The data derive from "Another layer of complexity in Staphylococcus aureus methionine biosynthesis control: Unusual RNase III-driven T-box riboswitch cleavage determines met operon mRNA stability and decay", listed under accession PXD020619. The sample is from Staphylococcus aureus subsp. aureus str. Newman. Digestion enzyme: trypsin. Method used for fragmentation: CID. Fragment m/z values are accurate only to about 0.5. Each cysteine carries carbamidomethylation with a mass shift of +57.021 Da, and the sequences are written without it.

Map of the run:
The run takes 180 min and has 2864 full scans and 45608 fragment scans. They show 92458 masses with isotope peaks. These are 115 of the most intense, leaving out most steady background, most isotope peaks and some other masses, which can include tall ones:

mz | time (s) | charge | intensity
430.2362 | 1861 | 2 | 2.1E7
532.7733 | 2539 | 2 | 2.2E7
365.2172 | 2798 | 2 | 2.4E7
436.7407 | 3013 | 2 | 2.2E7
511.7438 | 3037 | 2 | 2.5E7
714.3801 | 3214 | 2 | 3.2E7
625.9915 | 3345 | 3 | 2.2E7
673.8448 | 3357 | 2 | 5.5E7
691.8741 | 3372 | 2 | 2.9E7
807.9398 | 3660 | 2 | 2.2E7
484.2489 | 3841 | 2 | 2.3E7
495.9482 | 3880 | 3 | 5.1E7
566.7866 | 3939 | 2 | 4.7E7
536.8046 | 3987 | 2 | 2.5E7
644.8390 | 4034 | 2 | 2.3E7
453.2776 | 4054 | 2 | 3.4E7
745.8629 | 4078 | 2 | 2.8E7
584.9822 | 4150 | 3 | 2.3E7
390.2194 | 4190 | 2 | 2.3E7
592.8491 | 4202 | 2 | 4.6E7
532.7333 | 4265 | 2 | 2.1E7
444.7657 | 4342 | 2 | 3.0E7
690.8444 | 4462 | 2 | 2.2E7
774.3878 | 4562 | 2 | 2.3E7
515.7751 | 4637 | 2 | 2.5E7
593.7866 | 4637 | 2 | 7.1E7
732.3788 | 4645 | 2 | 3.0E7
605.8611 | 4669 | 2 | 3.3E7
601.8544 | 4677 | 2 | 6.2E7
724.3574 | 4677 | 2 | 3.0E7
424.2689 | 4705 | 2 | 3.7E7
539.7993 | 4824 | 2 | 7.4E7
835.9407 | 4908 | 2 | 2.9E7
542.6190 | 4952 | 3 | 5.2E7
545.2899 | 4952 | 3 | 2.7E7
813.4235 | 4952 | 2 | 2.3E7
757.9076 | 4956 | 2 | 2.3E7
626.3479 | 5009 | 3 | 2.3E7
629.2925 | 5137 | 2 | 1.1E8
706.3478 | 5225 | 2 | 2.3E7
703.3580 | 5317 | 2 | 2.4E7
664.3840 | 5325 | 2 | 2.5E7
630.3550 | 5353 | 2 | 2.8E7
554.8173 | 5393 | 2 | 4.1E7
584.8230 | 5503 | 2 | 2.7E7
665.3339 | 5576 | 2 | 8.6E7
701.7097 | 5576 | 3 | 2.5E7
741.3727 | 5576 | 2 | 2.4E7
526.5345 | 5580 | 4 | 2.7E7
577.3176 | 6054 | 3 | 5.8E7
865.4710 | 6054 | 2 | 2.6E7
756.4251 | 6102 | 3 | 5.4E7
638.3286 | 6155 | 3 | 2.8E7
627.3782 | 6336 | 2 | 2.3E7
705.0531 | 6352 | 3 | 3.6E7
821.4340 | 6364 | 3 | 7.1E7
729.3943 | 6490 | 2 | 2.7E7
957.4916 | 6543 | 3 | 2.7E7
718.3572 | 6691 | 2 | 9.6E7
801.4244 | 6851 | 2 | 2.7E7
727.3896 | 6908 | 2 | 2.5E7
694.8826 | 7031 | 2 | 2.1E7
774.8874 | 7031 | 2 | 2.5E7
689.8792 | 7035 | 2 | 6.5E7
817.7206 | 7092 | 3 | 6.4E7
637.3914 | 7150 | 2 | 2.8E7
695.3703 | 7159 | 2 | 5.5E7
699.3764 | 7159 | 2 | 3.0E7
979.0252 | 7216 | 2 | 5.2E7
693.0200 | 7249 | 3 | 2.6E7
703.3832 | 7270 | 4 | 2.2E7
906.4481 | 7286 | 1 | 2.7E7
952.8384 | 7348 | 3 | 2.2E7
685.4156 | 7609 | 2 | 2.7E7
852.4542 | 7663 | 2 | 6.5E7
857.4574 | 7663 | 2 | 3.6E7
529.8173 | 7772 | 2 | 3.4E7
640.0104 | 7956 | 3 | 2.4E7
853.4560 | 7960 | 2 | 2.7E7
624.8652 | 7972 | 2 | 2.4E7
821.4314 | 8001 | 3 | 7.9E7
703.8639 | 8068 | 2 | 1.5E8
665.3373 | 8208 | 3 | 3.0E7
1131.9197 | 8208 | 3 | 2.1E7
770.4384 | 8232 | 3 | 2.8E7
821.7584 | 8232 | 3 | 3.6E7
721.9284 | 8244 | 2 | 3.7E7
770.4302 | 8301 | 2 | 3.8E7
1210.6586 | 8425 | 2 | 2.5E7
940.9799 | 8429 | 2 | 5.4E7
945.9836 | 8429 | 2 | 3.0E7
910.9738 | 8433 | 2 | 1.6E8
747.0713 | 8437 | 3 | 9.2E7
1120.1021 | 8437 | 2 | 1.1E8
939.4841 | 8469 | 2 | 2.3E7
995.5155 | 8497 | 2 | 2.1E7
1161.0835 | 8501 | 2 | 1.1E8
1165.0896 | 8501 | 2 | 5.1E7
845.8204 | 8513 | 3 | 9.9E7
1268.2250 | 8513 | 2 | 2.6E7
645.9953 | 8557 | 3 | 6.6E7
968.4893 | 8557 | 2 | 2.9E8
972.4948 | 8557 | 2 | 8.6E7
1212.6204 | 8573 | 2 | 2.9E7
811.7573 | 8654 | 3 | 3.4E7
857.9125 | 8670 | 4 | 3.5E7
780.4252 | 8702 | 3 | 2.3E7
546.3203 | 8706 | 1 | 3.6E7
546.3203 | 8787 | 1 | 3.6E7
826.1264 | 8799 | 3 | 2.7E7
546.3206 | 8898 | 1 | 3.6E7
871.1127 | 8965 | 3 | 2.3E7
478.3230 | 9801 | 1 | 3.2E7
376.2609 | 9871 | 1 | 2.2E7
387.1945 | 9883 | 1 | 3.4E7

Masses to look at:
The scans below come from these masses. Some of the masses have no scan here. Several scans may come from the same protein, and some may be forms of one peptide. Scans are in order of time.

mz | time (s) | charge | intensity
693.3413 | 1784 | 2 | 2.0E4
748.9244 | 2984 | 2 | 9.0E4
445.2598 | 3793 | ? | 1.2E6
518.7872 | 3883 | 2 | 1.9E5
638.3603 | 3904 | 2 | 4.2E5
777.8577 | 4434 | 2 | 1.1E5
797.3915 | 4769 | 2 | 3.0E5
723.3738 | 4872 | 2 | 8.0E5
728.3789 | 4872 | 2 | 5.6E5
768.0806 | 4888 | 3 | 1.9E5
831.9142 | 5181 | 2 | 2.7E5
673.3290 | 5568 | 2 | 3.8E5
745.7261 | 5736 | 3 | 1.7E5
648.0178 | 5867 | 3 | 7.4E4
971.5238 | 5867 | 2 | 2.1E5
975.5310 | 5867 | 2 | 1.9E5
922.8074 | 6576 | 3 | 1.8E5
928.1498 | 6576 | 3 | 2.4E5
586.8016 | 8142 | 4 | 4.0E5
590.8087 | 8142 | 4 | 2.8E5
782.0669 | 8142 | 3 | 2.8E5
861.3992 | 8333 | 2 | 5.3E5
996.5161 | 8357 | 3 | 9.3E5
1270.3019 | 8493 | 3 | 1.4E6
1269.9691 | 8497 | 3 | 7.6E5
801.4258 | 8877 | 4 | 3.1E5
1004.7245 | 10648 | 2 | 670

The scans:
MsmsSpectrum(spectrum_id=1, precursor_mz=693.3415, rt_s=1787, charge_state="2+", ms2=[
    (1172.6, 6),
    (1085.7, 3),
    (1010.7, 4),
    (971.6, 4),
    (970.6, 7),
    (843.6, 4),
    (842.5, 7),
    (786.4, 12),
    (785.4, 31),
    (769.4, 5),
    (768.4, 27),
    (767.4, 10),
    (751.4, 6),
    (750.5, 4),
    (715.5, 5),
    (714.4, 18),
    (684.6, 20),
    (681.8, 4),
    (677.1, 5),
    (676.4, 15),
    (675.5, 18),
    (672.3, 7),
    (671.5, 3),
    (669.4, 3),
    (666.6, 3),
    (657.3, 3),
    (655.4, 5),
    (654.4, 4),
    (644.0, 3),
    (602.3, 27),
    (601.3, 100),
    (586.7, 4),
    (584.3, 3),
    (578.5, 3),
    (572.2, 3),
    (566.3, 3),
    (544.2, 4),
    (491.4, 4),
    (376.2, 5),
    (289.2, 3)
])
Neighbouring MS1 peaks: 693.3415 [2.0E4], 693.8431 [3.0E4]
What each peak is:
601.3 → y5
785.4 → b7
768.4 → b7-NH3
602.3 → y5 13C
684.6 → precursor-H2O++
714.4 → y6
786.4 → b7 13C
767.4 → b7-H2O
842.5 → y7
672.3 → b6
970.6 → y8
1172.6 → y10
769.4 → b7-NH3 13C
376.2 → y3
715.5 → y6 13C
655.4 → b6-NH3
1010.7 → b9
544.2 → b5
843.6 → y7 13C
654.4 → b6-H2O
971.6 → y8 13C
289.2 → y2
584.3 → y5-NH3
1085.7 → y9
644.0 → y11++
Ranking:
1. VNSDQQLPQSNR (0.99)
From: Serine-aspartate repeat-containing protein E (sdrE, O86489)

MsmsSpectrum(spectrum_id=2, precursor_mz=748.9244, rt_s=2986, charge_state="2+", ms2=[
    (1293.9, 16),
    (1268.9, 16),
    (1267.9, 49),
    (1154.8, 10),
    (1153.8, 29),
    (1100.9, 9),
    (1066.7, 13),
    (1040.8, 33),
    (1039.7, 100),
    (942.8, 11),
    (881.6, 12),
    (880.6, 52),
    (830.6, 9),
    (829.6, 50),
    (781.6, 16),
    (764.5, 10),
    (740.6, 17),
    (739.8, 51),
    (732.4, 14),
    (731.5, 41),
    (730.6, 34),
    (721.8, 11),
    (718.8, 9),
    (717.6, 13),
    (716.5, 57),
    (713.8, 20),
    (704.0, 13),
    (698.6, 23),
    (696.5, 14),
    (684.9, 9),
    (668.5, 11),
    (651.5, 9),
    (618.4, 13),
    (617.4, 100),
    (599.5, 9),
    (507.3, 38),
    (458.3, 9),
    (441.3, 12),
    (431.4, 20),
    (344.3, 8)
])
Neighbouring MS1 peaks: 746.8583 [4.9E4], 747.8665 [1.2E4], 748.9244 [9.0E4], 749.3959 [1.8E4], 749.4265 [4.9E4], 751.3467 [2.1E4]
What each peak is:
1039.7 → y11
617.4 → y7
716.5 → y8
880.6 → b8
739.8 → precursor-H2O++
829.6 → y9
1267.9 → y13
1040.8 → y11 13C
1153.8 → y12
698.6 → y14++ or y8-H2O
431.4 → y5
1268.9 → y13 13C
1293.9 → b13
781.6 → b7
717.6 → y8 13C
618.4 → y7 13C
1066.7 → b10
441.3 → b4-NH3
881.6 → b8 13C
668.5 → b6
942.8 → y10
1154.8 → y12 13C
764.5 → b7-NH3
458.3 → b4
830.6 → y9 13C
651.5 → b6-NH3
344.3 → b3
Ranking:
1. TKNNPILVGEAGVGK (0.99)
From: ATP-dependent Clp protease ATP-binding subunit ClpL (clpL, Q99R88)

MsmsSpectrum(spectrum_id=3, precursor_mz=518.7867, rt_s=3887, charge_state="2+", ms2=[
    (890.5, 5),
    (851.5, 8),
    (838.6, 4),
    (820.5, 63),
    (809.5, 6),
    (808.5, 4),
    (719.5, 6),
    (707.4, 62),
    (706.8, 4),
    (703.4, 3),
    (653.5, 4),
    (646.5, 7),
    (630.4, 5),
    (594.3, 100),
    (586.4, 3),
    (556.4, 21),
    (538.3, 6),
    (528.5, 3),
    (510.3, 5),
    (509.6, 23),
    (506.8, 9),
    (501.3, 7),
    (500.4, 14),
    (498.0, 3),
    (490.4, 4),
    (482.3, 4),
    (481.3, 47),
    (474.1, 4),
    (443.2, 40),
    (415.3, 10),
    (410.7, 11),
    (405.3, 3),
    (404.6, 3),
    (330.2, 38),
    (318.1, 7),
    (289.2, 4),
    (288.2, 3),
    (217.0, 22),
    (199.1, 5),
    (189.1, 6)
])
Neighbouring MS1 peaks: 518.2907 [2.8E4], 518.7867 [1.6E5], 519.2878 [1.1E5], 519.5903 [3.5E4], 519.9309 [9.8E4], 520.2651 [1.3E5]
What each peak is:
594.3 → y5
820.5 → y7
707.4 → y6
481.3 → y4
443.2 → b4
330.2 → b3
509.6 → precursor-H2O++
217.0 → b2
556.4 → b5
410.7 → y7++
415.3 → a4
318.1 → y3
719.5 → b6
538.3 → b5-H2O
189.1 → a2
199.1 → b2-H2O
890.5 → b8
482.3 → y4 13C
528.5 → a5
Ranking:
1. SELIIYNGK (0.99)
From: N-acetylglucosamine-6-phosphate deacetylase (nagA, A0A0H3K7G5)

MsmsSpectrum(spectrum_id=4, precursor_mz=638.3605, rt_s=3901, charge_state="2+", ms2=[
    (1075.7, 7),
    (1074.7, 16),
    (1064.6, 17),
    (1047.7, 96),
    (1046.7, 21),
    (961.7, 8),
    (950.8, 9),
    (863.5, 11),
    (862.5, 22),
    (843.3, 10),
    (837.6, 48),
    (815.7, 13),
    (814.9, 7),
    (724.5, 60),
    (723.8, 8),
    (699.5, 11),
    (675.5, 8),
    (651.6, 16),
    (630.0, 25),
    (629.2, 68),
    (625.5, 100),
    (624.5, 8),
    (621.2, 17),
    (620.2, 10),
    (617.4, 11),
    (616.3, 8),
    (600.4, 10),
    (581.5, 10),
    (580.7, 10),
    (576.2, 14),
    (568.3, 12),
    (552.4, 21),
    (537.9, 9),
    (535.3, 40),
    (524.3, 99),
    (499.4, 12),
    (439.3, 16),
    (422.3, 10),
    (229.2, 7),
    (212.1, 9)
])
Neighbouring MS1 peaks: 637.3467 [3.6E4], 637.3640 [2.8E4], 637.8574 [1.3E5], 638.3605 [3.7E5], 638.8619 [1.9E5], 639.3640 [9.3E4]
What each peak is:
625.5 → y7
524.3 → y11++ or a5
1047.7 → y11
629.2 → precursor-H2O++
724.5 → y8
837.6 → y9
535.3 → b5-NH3
552.4 → b5
1046.7 → b11-H2O
1064.6 → b11
651.6 → b6
439.3 → b4 or y5
568.3 → y6
422.3 → b4-NH3
212.1 → b2-NH3
950.8 → y10
229.2 → b2
Ranking:
1. NNPILVGEAGVGK(+8.01) (0.99)
From: ATP-dependent Clp protease ATP-binding subunit ClpL (clpL, Q99R88)

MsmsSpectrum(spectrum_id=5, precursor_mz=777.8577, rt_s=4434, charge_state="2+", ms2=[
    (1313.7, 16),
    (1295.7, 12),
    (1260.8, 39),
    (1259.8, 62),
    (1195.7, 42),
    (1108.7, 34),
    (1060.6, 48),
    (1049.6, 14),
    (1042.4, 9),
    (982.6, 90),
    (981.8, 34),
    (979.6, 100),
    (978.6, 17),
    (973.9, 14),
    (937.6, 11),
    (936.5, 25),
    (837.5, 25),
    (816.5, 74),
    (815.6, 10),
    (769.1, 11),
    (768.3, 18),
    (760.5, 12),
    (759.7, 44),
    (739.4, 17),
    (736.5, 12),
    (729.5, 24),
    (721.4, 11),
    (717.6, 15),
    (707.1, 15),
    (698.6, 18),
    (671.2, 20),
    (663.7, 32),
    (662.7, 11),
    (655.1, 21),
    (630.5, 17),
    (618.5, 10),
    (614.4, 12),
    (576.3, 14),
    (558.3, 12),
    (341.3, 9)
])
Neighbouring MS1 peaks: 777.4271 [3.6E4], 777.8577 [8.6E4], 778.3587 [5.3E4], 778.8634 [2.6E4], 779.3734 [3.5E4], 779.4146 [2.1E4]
What each peak is:
979.6 → y9
816.5 → y8
1195.7 → y11
1108.7 → y10
663.7 → y12++
729.5 → y7
655.1 → y12-H2O++
739.4 → b6
1313.7 → b12
576.3 → b5
614.4 → y6
558.3 → b5-H2O
1295.7 → b12-H2O
721.4 → b6-H2O or y13++
769.1 → precursor-H2O++
341.3 → y3
1042.4 → b9
Ranking:
1. LDMSEYSDTTAVSK(+8.01) (0.99)
From: ATP-dependent Clp protease ATP-binding subunit ClpL (clpL, Q99R88)

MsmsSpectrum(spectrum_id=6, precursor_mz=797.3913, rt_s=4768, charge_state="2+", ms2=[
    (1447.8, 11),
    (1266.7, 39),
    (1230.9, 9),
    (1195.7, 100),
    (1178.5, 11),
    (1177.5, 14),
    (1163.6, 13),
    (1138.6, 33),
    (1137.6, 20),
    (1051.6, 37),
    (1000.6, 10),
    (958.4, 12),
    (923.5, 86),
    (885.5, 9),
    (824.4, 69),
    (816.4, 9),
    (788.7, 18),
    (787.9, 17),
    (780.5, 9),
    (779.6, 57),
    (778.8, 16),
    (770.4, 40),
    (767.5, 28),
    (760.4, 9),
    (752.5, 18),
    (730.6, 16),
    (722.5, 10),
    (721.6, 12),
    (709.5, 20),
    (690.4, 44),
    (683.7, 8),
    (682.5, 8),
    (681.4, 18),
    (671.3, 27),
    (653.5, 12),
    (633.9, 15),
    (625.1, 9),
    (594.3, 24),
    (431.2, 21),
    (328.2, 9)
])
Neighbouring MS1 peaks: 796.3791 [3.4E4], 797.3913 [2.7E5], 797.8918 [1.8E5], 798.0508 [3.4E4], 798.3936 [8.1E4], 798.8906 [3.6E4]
What each peak is:
1195.7 → y11
923.5 → y8
824.4 → y7
690.4 → y13++
770.4 → b8
1266.7 → y12
1051.6 → y9
1138.6 → y10
671.3 → b7
594.3 → y5
431.2 → y4
709.5 → y6
752.5 → b8-H2O
788.7 → precursor-H2O++
633.9 → y12++
1177.5 → y11-H2O
1163.6 → b11
653.5 → b7-H2O
1447.8 → b14
1178.5 → y11-H2O 13C
1000.6 → b10
328.2 → b3
885.5 → b9
Ranking:
1. VDIAGSQVDDYGNIK (0.99)
From: Serine-aspartate repeat-containing protein E (sdrE, O86489)

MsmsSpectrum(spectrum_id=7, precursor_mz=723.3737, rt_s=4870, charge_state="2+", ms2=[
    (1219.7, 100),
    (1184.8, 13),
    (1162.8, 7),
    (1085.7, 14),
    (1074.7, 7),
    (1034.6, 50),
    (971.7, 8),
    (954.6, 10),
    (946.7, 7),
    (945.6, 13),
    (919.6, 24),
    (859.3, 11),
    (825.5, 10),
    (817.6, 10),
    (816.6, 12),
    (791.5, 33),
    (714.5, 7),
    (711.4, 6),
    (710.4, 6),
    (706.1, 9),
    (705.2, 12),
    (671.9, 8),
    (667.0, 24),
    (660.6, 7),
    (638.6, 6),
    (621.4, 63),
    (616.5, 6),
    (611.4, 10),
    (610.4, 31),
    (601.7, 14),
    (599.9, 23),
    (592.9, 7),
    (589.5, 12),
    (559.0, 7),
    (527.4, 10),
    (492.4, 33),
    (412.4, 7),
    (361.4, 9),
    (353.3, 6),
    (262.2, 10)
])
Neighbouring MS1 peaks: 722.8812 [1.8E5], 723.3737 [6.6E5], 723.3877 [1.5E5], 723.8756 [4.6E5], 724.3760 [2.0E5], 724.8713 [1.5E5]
What each peak is:
1219.7 → y11
621.4 → y5
1034.6 → y9
492.4 → y4
791.5 → y7
610.4 → y11++
919.6 → y8
667.0 → y12++
1085.7 → b10
1184.8 → b11
825.5 → b8
954.6 → b9
527.4 → b5
262.2 → y2
361.4 → y3
714.5 → precursor-H2O++
1162.8 → y10
412.4 → b4
Ranking:
1. IIGQDQAVEMVSR (0.99)
From: ATP-dependent Clp protease ATP-binding subunit ClpL (clpL, Q99R88)

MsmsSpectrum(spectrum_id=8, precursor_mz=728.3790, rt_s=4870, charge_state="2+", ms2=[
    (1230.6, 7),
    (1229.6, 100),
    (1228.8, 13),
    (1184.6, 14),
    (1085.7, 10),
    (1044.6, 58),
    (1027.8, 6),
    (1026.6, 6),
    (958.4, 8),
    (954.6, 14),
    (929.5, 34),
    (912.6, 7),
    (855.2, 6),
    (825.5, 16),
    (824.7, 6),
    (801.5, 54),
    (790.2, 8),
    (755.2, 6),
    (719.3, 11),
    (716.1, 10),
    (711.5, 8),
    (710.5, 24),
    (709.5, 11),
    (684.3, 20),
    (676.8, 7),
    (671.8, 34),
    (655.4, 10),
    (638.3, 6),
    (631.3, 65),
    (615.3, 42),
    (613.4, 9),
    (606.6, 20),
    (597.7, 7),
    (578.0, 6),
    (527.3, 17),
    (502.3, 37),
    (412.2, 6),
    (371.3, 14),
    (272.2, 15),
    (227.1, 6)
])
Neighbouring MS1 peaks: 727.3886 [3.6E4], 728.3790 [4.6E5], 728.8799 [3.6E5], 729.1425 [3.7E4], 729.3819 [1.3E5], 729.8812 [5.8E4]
Relative to scan 7, the neutral mass is about 10.01 Da heavier. Shared peaks include scan 7's b4, b5, b8, b9, b10 and b11. Moved by the same mass: scan 7's y2 to 272.2, y3 to 371.3, y4 to 502.3, y5 to 631.3, y7 to 801.5.
What each peak is:
1229.6 → y11
631.3 → y5
1044.6 → y9
801.5 → y7
615.3 → y11++
502.3 → y4
929.5 → y8
671.8 → y12++
606.6 → y11-H2O++
527.3 → b5
825.5 → b8
272.2 → y2
954.6 → b9
1184.6 → b11
371.3 → y3
709.5 → b7-NH3
719.3 → precursor-H2O++
1085.7 → b10
655.4 → b6
613.4 → y5-H2O
1230.6 → y11 13C
912.6 → y8-NH3
227.1 → b2
638.3 → b6-NH3
578.0 → y10-H2O++
412.2 → b4
1026.6 → y9-H2O
Ranking:
1. IIGQDQAVEMVSR(+10.01) (0.99)
From: ATP-dependent Clp protease ATP-binding subunit ClpL (clpL, Q99R88)

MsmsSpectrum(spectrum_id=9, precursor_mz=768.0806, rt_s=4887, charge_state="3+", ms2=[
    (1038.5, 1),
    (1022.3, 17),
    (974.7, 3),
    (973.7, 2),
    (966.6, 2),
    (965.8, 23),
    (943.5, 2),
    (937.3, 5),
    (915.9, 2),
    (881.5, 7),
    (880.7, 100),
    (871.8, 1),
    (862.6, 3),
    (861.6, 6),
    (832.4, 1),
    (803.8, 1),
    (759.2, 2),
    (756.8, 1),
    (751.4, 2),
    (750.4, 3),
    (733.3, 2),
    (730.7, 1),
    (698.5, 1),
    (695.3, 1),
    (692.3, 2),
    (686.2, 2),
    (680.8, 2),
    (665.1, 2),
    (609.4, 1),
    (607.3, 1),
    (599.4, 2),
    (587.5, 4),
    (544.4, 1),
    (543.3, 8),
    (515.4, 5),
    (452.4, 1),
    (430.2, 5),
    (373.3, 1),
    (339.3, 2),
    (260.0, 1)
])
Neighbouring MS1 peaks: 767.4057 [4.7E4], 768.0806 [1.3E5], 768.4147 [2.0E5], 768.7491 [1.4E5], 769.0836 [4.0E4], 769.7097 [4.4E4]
What each peak is:
861.6 → y7
974.7 → y8
862.6 → y7 13C
665.1 → b11++
943.5 → b8
599.4 → y5
692.3 → y17+++
Ranking:
1. LDEDKQTIEQQIYVNPLKK (0.90)
From: Serine-aspartate repeat-containing protein E (sdrE, O86489)

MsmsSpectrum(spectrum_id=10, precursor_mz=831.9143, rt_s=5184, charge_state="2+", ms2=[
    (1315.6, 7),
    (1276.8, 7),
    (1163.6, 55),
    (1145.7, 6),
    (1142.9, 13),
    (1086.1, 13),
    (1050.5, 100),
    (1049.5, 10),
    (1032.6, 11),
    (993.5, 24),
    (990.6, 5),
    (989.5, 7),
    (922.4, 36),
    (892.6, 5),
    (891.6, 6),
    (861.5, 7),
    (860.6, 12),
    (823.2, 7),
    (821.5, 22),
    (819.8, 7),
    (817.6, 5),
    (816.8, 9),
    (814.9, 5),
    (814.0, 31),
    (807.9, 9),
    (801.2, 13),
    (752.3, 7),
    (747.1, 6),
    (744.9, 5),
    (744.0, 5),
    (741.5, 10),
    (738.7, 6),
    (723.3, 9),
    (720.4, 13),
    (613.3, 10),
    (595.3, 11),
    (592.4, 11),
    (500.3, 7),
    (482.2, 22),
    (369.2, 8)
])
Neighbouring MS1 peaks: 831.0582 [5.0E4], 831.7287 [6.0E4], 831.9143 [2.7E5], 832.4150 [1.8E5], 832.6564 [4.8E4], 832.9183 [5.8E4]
What each peak is:
1050.5 → y9
1163.6 → y10
922.4 → y7
993.5 → y8
821.5 → y6
482.2 → b5-H2O
720.4 → y5
592.4 → y4
595.3 → b6-H2O
1032.6 → y9-H2O
613.3 → b6
741.5 → b8
369.2 → b4-H2O
823.2 → precursor-H2O++
500.3 → b5
1276.8 → y11
1315.6 → b13
1145.7 → y10-H2O
Ranking:
1. GEISIIGATTQDEYR(+10.01) (0.99)
From: ATP-dependent Clp protease ATP-binding subunit ClpL (clpL, Q99R88)

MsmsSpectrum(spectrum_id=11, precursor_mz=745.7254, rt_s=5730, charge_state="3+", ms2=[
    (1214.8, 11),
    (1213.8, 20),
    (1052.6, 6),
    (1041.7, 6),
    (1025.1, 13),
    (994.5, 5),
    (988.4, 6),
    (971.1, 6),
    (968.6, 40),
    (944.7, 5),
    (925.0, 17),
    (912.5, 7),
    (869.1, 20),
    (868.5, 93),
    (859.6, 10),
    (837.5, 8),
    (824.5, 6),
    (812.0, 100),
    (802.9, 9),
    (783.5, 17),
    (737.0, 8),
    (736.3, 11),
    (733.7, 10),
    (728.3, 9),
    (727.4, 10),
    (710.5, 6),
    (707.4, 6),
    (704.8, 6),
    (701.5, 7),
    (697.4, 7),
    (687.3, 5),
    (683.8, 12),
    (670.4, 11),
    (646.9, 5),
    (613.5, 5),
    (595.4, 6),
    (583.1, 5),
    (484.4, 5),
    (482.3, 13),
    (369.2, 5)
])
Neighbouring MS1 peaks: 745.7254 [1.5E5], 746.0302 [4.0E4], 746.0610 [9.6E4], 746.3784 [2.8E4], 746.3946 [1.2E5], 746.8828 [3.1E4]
What each peak is:
812.0 → y14++
868.5 → y15++
968.6 → y17++
925.0 → y16++
783.5 → y13++
482.3 → b5-H2O
1025.1 → y18++
683.8 → y18+++
670.4 → b7
859.6 → y15-H2O++
802.9 → y14-H2O++
697.4 → y11++
824.5 → b9-H2O
595.4 → b6-H2O
988.4 → b18++
613.5 → b6
646.9 → y10++
369.2 → b4-H2O
Ranking:
1. GEISIIGATTQDEYRNNILK (0.99)
From: ATP-dependent Clp protease ATP-binding subunit ClpL (clpL, Q99R88)

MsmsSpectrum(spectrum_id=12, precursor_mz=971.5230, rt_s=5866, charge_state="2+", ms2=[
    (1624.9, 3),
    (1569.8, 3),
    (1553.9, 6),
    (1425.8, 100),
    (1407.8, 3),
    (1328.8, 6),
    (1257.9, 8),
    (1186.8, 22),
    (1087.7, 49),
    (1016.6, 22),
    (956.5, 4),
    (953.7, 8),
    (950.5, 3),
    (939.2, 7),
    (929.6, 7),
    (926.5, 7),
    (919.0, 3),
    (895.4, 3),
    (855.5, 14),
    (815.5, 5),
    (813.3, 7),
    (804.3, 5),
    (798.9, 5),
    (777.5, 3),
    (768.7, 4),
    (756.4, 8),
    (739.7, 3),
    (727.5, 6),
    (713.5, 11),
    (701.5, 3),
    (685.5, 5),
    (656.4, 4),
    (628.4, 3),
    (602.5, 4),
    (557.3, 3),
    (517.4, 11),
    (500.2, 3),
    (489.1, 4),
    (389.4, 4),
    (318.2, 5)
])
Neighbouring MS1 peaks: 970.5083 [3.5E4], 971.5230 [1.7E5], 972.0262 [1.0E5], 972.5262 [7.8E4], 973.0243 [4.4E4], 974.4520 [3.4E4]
What each peak is:
1425.8 → y14
1087.7 → y10
1016.6 → y9
1186.8 → y11
855.5 → b9
517.4 → b5
713.5 → y14++
1257.9 → y12
756.4 → b8
813.3 → y16++
926.5 → b10
929.6 → y8
1553.9 → y15
1328.8 → y13
815.5 → y7
318.2 → b3
685.5 → b7
389.4 → b4
602.5 → y5
1569.8 → b16
777.5 → y15++
701.5 → y6
1624.9 → y16
1407.8 → y14-H2O
Ranking:
1. FAVAQPAAVASNNVNDLIK (0.99)
From: Serine-aspartate repeat-containing protein E (sdrE, O86489)

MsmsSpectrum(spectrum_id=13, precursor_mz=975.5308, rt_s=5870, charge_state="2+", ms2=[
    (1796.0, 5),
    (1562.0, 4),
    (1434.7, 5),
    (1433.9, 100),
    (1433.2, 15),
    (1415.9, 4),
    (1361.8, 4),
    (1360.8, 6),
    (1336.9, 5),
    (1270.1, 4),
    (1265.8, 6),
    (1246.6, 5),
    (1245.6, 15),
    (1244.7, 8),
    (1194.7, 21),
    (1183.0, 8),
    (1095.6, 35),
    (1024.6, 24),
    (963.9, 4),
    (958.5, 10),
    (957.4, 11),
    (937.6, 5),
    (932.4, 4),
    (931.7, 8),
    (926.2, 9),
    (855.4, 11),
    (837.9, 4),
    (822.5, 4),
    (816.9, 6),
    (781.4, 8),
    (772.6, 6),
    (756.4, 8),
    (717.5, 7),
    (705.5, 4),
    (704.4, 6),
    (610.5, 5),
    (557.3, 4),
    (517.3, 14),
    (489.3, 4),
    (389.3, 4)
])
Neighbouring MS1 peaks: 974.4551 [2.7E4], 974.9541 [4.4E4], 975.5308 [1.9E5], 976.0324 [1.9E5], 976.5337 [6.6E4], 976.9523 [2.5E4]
Relative to scan 12, this peptide measures about 8.02 Da heavier. Shared peaks include that scan's b4, b5, b8 and b9. Shifted by that mass: scan 12's y5 to 610.5, y8 to 937.6, y9 to 1024.6, y10 to 1095.6, y11 to 1194.7.
What each peak is:
1433.9 → y14
1095.6 → y10
1024.6 → y9
1194.7 → y11
517.3 → b5
855.4 → b9
756.4 → b8
781.4 → y15++
717.5 → y14++
816.9 → y16++
1265.8 → y12
772.6 → y15-H2O++
937.6 → y8
1796.0 → b18
610.5 → y5
1336.9 → y13
1562.0 → y15
1415.9 → y14-H2O
389.3 → b4
489.3 → a5
Ranking:
1. FAVAQPAAVASNNVNDLIK(+8.01) (0.99)
From: Serine-aspartate repeat-containing protein E (sdrE, O86489)

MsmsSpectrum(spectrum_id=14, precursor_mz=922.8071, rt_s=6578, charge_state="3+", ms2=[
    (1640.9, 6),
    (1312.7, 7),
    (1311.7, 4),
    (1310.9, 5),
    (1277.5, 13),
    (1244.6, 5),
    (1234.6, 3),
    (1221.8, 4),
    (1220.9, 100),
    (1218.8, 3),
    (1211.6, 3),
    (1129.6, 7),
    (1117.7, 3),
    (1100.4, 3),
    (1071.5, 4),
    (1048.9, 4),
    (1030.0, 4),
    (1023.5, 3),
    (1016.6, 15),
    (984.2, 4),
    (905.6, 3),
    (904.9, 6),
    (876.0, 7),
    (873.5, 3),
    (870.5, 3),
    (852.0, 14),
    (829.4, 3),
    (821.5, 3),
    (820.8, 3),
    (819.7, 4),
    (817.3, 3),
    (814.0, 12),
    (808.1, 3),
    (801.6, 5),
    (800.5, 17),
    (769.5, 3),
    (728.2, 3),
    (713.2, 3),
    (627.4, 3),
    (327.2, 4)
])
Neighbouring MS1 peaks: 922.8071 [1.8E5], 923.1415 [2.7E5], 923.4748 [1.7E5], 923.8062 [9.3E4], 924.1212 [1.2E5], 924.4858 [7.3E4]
What each peak is:
1220.9 → y23++
800.5 → y8
1016.6 → y10
852.0 → y24+++
1277.5 → y24++
814.0 → y23+++
1129.6 → y11
876.0 → b16++
1312.7 → b12
1244.6 → y12
801.6 → y8 13C
1310.9 → b25++
819.7 → b15++
1071.5 → y20++
327.2 → b3
984.2 → b18++
728.2 → y14++
1211.6 → y23-H2O++
1023.5 → b19-H2O++
1218.8 → b23++
Ranking:
1. NVIPSDLTDKNDPIDITDPSGEVIAK (0.90)
From: Serine-aspartate repeat-containing protein E (sdrE, O86489)

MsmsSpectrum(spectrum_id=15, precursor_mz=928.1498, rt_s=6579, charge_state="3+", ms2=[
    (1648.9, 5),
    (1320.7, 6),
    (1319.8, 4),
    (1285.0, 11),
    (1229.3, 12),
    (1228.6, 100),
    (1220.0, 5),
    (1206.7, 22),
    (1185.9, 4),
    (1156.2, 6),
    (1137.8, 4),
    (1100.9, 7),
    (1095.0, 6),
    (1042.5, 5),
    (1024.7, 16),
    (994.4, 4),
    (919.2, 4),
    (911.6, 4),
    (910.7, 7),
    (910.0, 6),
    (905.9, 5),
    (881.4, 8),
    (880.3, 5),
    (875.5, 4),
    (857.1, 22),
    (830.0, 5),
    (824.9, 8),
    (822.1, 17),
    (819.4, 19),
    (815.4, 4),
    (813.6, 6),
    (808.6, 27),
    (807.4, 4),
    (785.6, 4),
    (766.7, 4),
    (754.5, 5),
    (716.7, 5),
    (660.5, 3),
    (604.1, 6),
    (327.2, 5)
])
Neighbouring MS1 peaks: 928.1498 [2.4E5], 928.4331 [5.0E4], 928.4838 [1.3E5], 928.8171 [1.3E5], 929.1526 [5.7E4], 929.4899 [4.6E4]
Compared with scan 14, the neutral mass is about 16.03 Da heavier. Shared peaks include scan 14's b3. Shifted by that mass, divided by the ion's charge: that scan's y23++ to 1228.6, y24++ to 1285.0.
What each peak is:
1228.6 → y23++
808.6 → y8
1024.7 → y10
1285.0 → y24++
1320.7 → b12
327.2 → b3
880.3 → b16++
1137.8 → y11
Ranking:
1. NVIPSDLTDK(+8.01)NDPIDITDPSGEVIAK(+8.01) (0.60)
2. other (0.40)
From: Serine-aspartate repeat-containing protein E (sdrE, O86489), if the peptide is right

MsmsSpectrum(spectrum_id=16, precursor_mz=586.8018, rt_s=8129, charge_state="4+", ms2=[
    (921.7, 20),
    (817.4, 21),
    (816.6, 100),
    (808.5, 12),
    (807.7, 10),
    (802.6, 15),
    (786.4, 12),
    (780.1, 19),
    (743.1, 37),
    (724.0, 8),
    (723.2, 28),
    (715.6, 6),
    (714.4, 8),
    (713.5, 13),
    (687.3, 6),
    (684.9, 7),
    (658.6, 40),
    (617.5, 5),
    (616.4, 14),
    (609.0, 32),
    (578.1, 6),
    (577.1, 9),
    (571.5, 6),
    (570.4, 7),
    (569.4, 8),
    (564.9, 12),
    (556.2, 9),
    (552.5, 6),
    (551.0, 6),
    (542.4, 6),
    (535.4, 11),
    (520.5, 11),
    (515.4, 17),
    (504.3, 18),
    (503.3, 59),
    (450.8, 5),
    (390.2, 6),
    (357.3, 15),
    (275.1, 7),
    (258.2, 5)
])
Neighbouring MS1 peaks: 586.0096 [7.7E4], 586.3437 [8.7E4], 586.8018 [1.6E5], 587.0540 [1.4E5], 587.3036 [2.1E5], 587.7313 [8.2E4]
What each peak is:
816.6 → b14++
503.3 → y4
658.6 → y11++
743.1 → b13++
609.0 → y10++
723.2 → y12++
921.7 → b16++
780.1 → y13++
504.3 → y4 13C
515.4 → b9++
357.3 → y6++
616.4 → y5
713.5 → y6
564.9 → b10++
786.4 → b7
520.5 → y13+++
577.1 → b15+++
275.1 → y2
552.5 → y9++
390.2 → y3
687.3 → b6
617.5 → y5 13C
258.2 → y2-NH3
450.8 → b8++
Ranking:
1. AEHSFDVNEVIKDFPILDQK (0.99)
From: Probable cysteine desulfurase (sufS, A0A0H3K6Y0)

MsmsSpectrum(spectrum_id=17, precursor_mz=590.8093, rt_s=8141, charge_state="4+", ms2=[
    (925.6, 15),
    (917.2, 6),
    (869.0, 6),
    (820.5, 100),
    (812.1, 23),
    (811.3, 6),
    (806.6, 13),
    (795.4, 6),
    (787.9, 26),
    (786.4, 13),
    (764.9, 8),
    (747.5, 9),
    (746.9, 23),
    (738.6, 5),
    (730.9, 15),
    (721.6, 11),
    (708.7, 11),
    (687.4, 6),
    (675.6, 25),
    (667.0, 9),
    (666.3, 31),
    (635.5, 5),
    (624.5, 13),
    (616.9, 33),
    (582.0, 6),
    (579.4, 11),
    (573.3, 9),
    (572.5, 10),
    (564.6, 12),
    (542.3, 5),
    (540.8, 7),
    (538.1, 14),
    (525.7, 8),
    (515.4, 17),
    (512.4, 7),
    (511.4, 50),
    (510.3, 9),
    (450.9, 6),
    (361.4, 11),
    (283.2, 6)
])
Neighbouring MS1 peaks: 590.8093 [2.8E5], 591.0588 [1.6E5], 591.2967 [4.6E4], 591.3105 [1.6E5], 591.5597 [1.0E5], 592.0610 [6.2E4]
Against scan 16, the neutral mass is about 16.03 Da heavier. Recurring here: that scan's b6, b7, b8++ and b9++. Moved by the same mass, divided by the ion's charge: scan 16's y10++ to 616.9, y11++ to 666.3, y12++ to 730.9, y13++ to 787.9, y13+++ to 525.7.
What each peak is:
820.5 → b14++
511.4 → y4
616.9 → y10++
666.3 → y11++
787.9 → y13++
746.9 → b13++
515.4 → b9++
925.6 → b16++
730.9 → y12++
624.5 → y5
786.4 → b7
721.6 → y6
361.4 → y6++
525.7 → y13+++
512.4 → y4 13C
869.0 → b15++
450.9 → b8++
687.4 → b6
283.2 → y2
Ranking:
1. AEHSFDVNEVIK(+8.01)DFPILDQK(+8.01) (0.99)
From: Probable cysteine desulfurase (sufS, A0A0H3K6Y0)

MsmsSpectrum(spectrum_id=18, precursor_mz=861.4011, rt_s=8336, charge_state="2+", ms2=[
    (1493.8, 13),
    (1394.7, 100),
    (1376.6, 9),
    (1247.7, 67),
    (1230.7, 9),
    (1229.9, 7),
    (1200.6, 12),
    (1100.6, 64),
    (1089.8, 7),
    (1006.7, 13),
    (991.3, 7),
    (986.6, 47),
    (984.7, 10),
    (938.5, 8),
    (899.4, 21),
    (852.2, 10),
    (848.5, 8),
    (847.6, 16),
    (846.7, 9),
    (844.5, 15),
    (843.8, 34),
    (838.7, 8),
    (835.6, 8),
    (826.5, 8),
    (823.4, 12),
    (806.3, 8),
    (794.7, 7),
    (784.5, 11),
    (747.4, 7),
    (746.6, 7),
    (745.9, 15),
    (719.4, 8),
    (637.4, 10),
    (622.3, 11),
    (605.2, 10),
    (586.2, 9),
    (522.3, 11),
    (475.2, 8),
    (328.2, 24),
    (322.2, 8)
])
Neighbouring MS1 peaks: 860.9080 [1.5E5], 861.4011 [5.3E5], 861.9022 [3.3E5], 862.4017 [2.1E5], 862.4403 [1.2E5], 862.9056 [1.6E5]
What each peak is:
1394.7 → y11
1247.7 → y10
1100.6 → y9
986.6 → y8
328.2 → b3
899.4 → y7
1493.8 → y12
1200.6 → b10
823.4 → b7
622.3 → b5
784.5 → y6
522.3 → y4
637.4 → y5
605.2 → b5-NH3
1376.6 → y11-H2O
719.4 → b6-NH3
475.2 → b4
322.2 → y2
938.5 → b8
806.3 → b7-NH3
747.4 → y12++
Ranking:
1. NNVFFNSDFDSIFR (0.99)
From: a variant or close relative of ATP-dependent Clp protease ATP-binding subunit ClpL (clpL, Q99R88)

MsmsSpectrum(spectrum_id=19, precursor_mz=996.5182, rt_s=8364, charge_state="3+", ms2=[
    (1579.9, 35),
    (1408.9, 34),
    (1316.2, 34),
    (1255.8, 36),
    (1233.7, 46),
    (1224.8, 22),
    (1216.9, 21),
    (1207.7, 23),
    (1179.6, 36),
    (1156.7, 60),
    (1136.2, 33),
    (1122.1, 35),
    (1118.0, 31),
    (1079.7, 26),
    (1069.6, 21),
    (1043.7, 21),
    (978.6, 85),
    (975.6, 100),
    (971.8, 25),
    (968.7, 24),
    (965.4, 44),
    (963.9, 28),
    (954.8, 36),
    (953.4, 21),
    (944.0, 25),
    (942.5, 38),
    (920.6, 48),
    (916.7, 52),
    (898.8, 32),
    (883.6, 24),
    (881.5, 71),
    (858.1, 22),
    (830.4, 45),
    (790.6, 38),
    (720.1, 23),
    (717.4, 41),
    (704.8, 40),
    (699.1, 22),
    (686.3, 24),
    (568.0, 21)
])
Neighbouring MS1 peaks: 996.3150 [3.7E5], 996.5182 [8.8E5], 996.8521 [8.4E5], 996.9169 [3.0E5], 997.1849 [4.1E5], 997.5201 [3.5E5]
What each peak is:
1156.7 → y9
916.7 → b17++
920.6 → b8
830.4 → y6
717.4 → y5
704.8 → b13++
790.6 → y13++
1255.8 → y10
1179.6 → b11
1579.9 → y13
1408.9 → b13
1136.2 → b21++
1079.7 → b20++
858.1 → b16-H2O++
1043.7 → y8
Ranking:
1. RLAYLDSTATSQTPVQVLNVLEDYYK (0.90)
From: Probable cysteine desulfurase (sufS, A0A0H3K6Y0)

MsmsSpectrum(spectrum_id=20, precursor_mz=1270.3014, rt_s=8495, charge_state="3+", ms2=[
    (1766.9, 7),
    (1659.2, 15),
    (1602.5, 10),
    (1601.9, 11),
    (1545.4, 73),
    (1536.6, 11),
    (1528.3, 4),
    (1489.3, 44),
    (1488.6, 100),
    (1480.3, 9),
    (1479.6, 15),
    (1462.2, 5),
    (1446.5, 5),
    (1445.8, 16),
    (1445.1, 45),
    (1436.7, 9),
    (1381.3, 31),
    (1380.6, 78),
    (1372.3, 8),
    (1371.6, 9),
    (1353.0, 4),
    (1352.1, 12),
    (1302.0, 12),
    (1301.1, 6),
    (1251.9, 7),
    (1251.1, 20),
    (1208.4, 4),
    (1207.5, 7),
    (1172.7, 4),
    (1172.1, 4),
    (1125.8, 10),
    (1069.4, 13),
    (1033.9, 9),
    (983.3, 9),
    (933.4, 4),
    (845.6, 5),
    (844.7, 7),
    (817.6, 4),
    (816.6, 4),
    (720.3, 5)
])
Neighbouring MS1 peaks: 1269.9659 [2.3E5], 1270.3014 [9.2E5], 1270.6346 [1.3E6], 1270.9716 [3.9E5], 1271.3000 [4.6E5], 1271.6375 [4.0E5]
What each peak is:
1488.6 → y28++
1380.6 → y26++
1545.4 → y29++
1445.1 → y27++
1251.1 → y23++
1659.2 → y31++
1069.4 → y20++
1302.0 → y24++
1352.1 → y25++
1601.9 → y30++
1536.6 → y29-H2O++ or y29-NH3++
1125.8 → y21++
1033.9 → y19++
983.3 → y18++
1371.6 → y26-H2O++
1766.9 → y33++
1207.5 → b11
720.3 → b6
933.4 → y17++
1208.4 → b11 13C
Ranking:
1. YLSENLLSEGTTSYLATTMTQSTDKIDNALTN(+0.98)IAK (0.40)
2. YLSENLLSEGTTSYLATTMTQSTDKIDN(+0.98)ALTNIAK (0.35)
3. YLSENLLSEGTTSYLATTMTQ(+0.98)STDKIDNALTNIAK (0.10)
4. other (0.15)
The site of the modification is ambiguous.
From: N-acetylglucosamine-6-phosphate deacetylase (nagA, A0A0H3K7G5)

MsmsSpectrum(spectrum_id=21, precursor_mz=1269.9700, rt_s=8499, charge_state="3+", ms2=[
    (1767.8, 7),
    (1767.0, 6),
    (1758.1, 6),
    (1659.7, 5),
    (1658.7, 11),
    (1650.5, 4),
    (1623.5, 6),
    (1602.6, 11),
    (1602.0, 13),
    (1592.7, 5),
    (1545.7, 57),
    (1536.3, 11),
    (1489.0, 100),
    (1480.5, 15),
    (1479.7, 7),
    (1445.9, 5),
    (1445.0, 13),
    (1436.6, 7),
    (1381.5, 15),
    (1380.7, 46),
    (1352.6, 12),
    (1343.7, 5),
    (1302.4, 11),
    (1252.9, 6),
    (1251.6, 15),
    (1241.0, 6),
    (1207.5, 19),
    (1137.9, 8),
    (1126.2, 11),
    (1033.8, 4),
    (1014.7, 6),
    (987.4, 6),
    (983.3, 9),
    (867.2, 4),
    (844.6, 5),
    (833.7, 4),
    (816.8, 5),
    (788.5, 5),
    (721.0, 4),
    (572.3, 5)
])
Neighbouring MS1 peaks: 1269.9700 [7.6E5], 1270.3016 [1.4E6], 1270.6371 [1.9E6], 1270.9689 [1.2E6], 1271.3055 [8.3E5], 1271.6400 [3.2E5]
What each peak is:
1207.5 → b11
1445.0 → y27++
1658.7 → y31++
983.3 → y18++
844.6 → y8
833.7 → b7
867.2 → y16++
1033.8 → y19++
Ranking:
1. YLSENLLSEGTTSYLATTMTQSTDKIDNALTNIAK (0.90)
From: N-acetylglucosamine-6-phosphate deacetylase (nagA, A0A0H3K7G5)

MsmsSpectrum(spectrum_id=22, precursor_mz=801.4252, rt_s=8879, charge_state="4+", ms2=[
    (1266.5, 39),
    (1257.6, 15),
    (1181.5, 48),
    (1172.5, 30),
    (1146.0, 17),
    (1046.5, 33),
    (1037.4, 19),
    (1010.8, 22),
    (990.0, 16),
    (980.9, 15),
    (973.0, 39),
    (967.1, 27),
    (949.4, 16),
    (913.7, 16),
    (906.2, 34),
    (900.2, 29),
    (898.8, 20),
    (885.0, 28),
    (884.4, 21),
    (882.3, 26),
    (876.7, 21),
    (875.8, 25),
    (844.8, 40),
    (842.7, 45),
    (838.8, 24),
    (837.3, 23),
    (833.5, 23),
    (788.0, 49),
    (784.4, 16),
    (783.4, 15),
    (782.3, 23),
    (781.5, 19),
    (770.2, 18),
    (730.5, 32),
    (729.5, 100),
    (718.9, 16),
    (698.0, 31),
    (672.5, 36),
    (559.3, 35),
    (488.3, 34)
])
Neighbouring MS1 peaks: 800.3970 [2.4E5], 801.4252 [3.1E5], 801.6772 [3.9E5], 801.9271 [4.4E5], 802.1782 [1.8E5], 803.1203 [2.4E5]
What each peak is:
729.5 → y7
1181.5 → b22++
842.7 → y8
1266.5 → b24++
672.5 → y6
559.3 → y5
488.3 → y4
1046.5 → b19++
730.5 → y7 13C
833.5 → y17++
884.4 → b16++
1037.4 → b19-H2O++
770.2 → b13++
1146.0 → b21++
913.7 → y9
Ranking:
1. YDATWADLPTKFEAGTPLIAQAIGLAEAIR (0.90)
From: Probable cysteine desulfurase (sufS, A0A0H3K6Y0)

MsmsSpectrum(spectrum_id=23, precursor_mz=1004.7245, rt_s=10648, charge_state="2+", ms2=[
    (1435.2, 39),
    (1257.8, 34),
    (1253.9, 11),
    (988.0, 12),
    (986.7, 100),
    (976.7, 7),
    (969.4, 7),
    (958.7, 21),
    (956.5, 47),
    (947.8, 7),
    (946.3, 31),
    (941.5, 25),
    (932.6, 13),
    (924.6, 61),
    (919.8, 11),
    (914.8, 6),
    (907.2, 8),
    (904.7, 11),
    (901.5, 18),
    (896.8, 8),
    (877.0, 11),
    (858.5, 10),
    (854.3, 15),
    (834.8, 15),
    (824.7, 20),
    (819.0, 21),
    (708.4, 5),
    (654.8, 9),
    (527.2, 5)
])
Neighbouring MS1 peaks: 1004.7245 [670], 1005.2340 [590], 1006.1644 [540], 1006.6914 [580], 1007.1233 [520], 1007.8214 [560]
What each peak is: no ion series assigned
Ranking: no peptide assigned

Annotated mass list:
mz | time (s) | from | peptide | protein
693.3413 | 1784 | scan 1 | VNSDQQLPQSNR | sdrE
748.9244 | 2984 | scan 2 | TKNNPILVGEAGVGK | clpL
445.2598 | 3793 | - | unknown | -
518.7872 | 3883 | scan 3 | SELIIYNGK | nagA
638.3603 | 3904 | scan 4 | NNPILVGEAGVGK(+8.01) | clpL
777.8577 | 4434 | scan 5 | LDMSEYSDTTAVSK(+8.01) | clpL
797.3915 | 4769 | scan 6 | VDIAGSQVDDYGNIK | sdrE
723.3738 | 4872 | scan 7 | IIGQDQAVEMVSR | clpL
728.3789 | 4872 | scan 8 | IIGQDQAVEMVSR(+10.01) | clpL
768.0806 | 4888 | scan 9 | LDEDKQTIEQQIYVNPLKK | sdrE
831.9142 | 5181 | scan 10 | GEISIIGATTQDEYR(+10.01) | clpL
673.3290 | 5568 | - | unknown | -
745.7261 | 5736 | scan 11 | GEISIIGATTQDEYRNNILK | clpL
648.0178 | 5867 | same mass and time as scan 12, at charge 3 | FAVAQPAAVASNNVNDLIK | sdrE
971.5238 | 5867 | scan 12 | FAVAQPAAVASNNVNDLIK | sdrE
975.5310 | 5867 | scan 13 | FAVAQPAAVASNNVNDLIK(+8.01) | sdrE
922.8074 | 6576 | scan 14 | NVIPSDLTDKNDPIDITDPSGEVIAK | sdrE
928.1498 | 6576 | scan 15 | NVIPSDLTDK(+8.01)NDPIDITDPSGEVIAK(+8.01) (uncertain) | sdrE, if the peptide is right
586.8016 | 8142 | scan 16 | AEHSFDVNEVIKDFPILDQK | sufS
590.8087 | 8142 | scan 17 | AEHSFDVNEVIK(+8.01)DFPILDQK(+8.01) | sufS
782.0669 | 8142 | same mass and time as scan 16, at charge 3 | AEHSFDVNEVIKDFPILDQK | sufS
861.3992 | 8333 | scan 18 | NNVFFNSDFDSIFR | a variant or close relative of clpL
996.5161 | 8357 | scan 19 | RLAYLDSTATSQTPVQVLNVLEDYYK | sufS
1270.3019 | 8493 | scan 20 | YLSENLLSEGTTSYLATTMTQSTDKIDNALTN(+0.98)IAK (site uncertain) | nagA
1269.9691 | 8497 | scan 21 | YLSENLLSEGTTSYLATTMTQSTDKIDNALTNIAK | nagA
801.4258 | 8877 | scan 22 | YDATWADLPTKFEAGTPLIAQAIGLAEAIR | sufS
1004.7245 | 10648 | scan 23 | unknown | -

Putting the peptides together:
- Scans 1, 6, 9, 12, 13 and 14: 5 peptides of Serine-aspartate repeat-containing protein E (sdrE, O86489). These scans cover residues 267-285, 334-359, 441-459, 466-480 and 499-510 of its 1166 residues. Scan 15 may belong here too.
- Scans 2, 4, 5, 7, 8, 10, 11 and 18: 7 peptides of ATP-dependent Clp protease ATP-binding subunit ClpL (clpL, Q99R88) or of its close relatives.
- Scans 3, 20 and 21: 2 peptides of N-acetylglucosamine-6-phosphate deacetylase (nagA, A0A0H3K7G5). These scans cover residues 2-10 and 87-121 of its 393 residues.
- Scans 16, 17, 19 and 22: 3 peptides of Probable cysteine desulfurase (sufS, A0A0H3K6Y0). These scans cover residues 5-24, 29-54 and 268-297 of its 416 residues.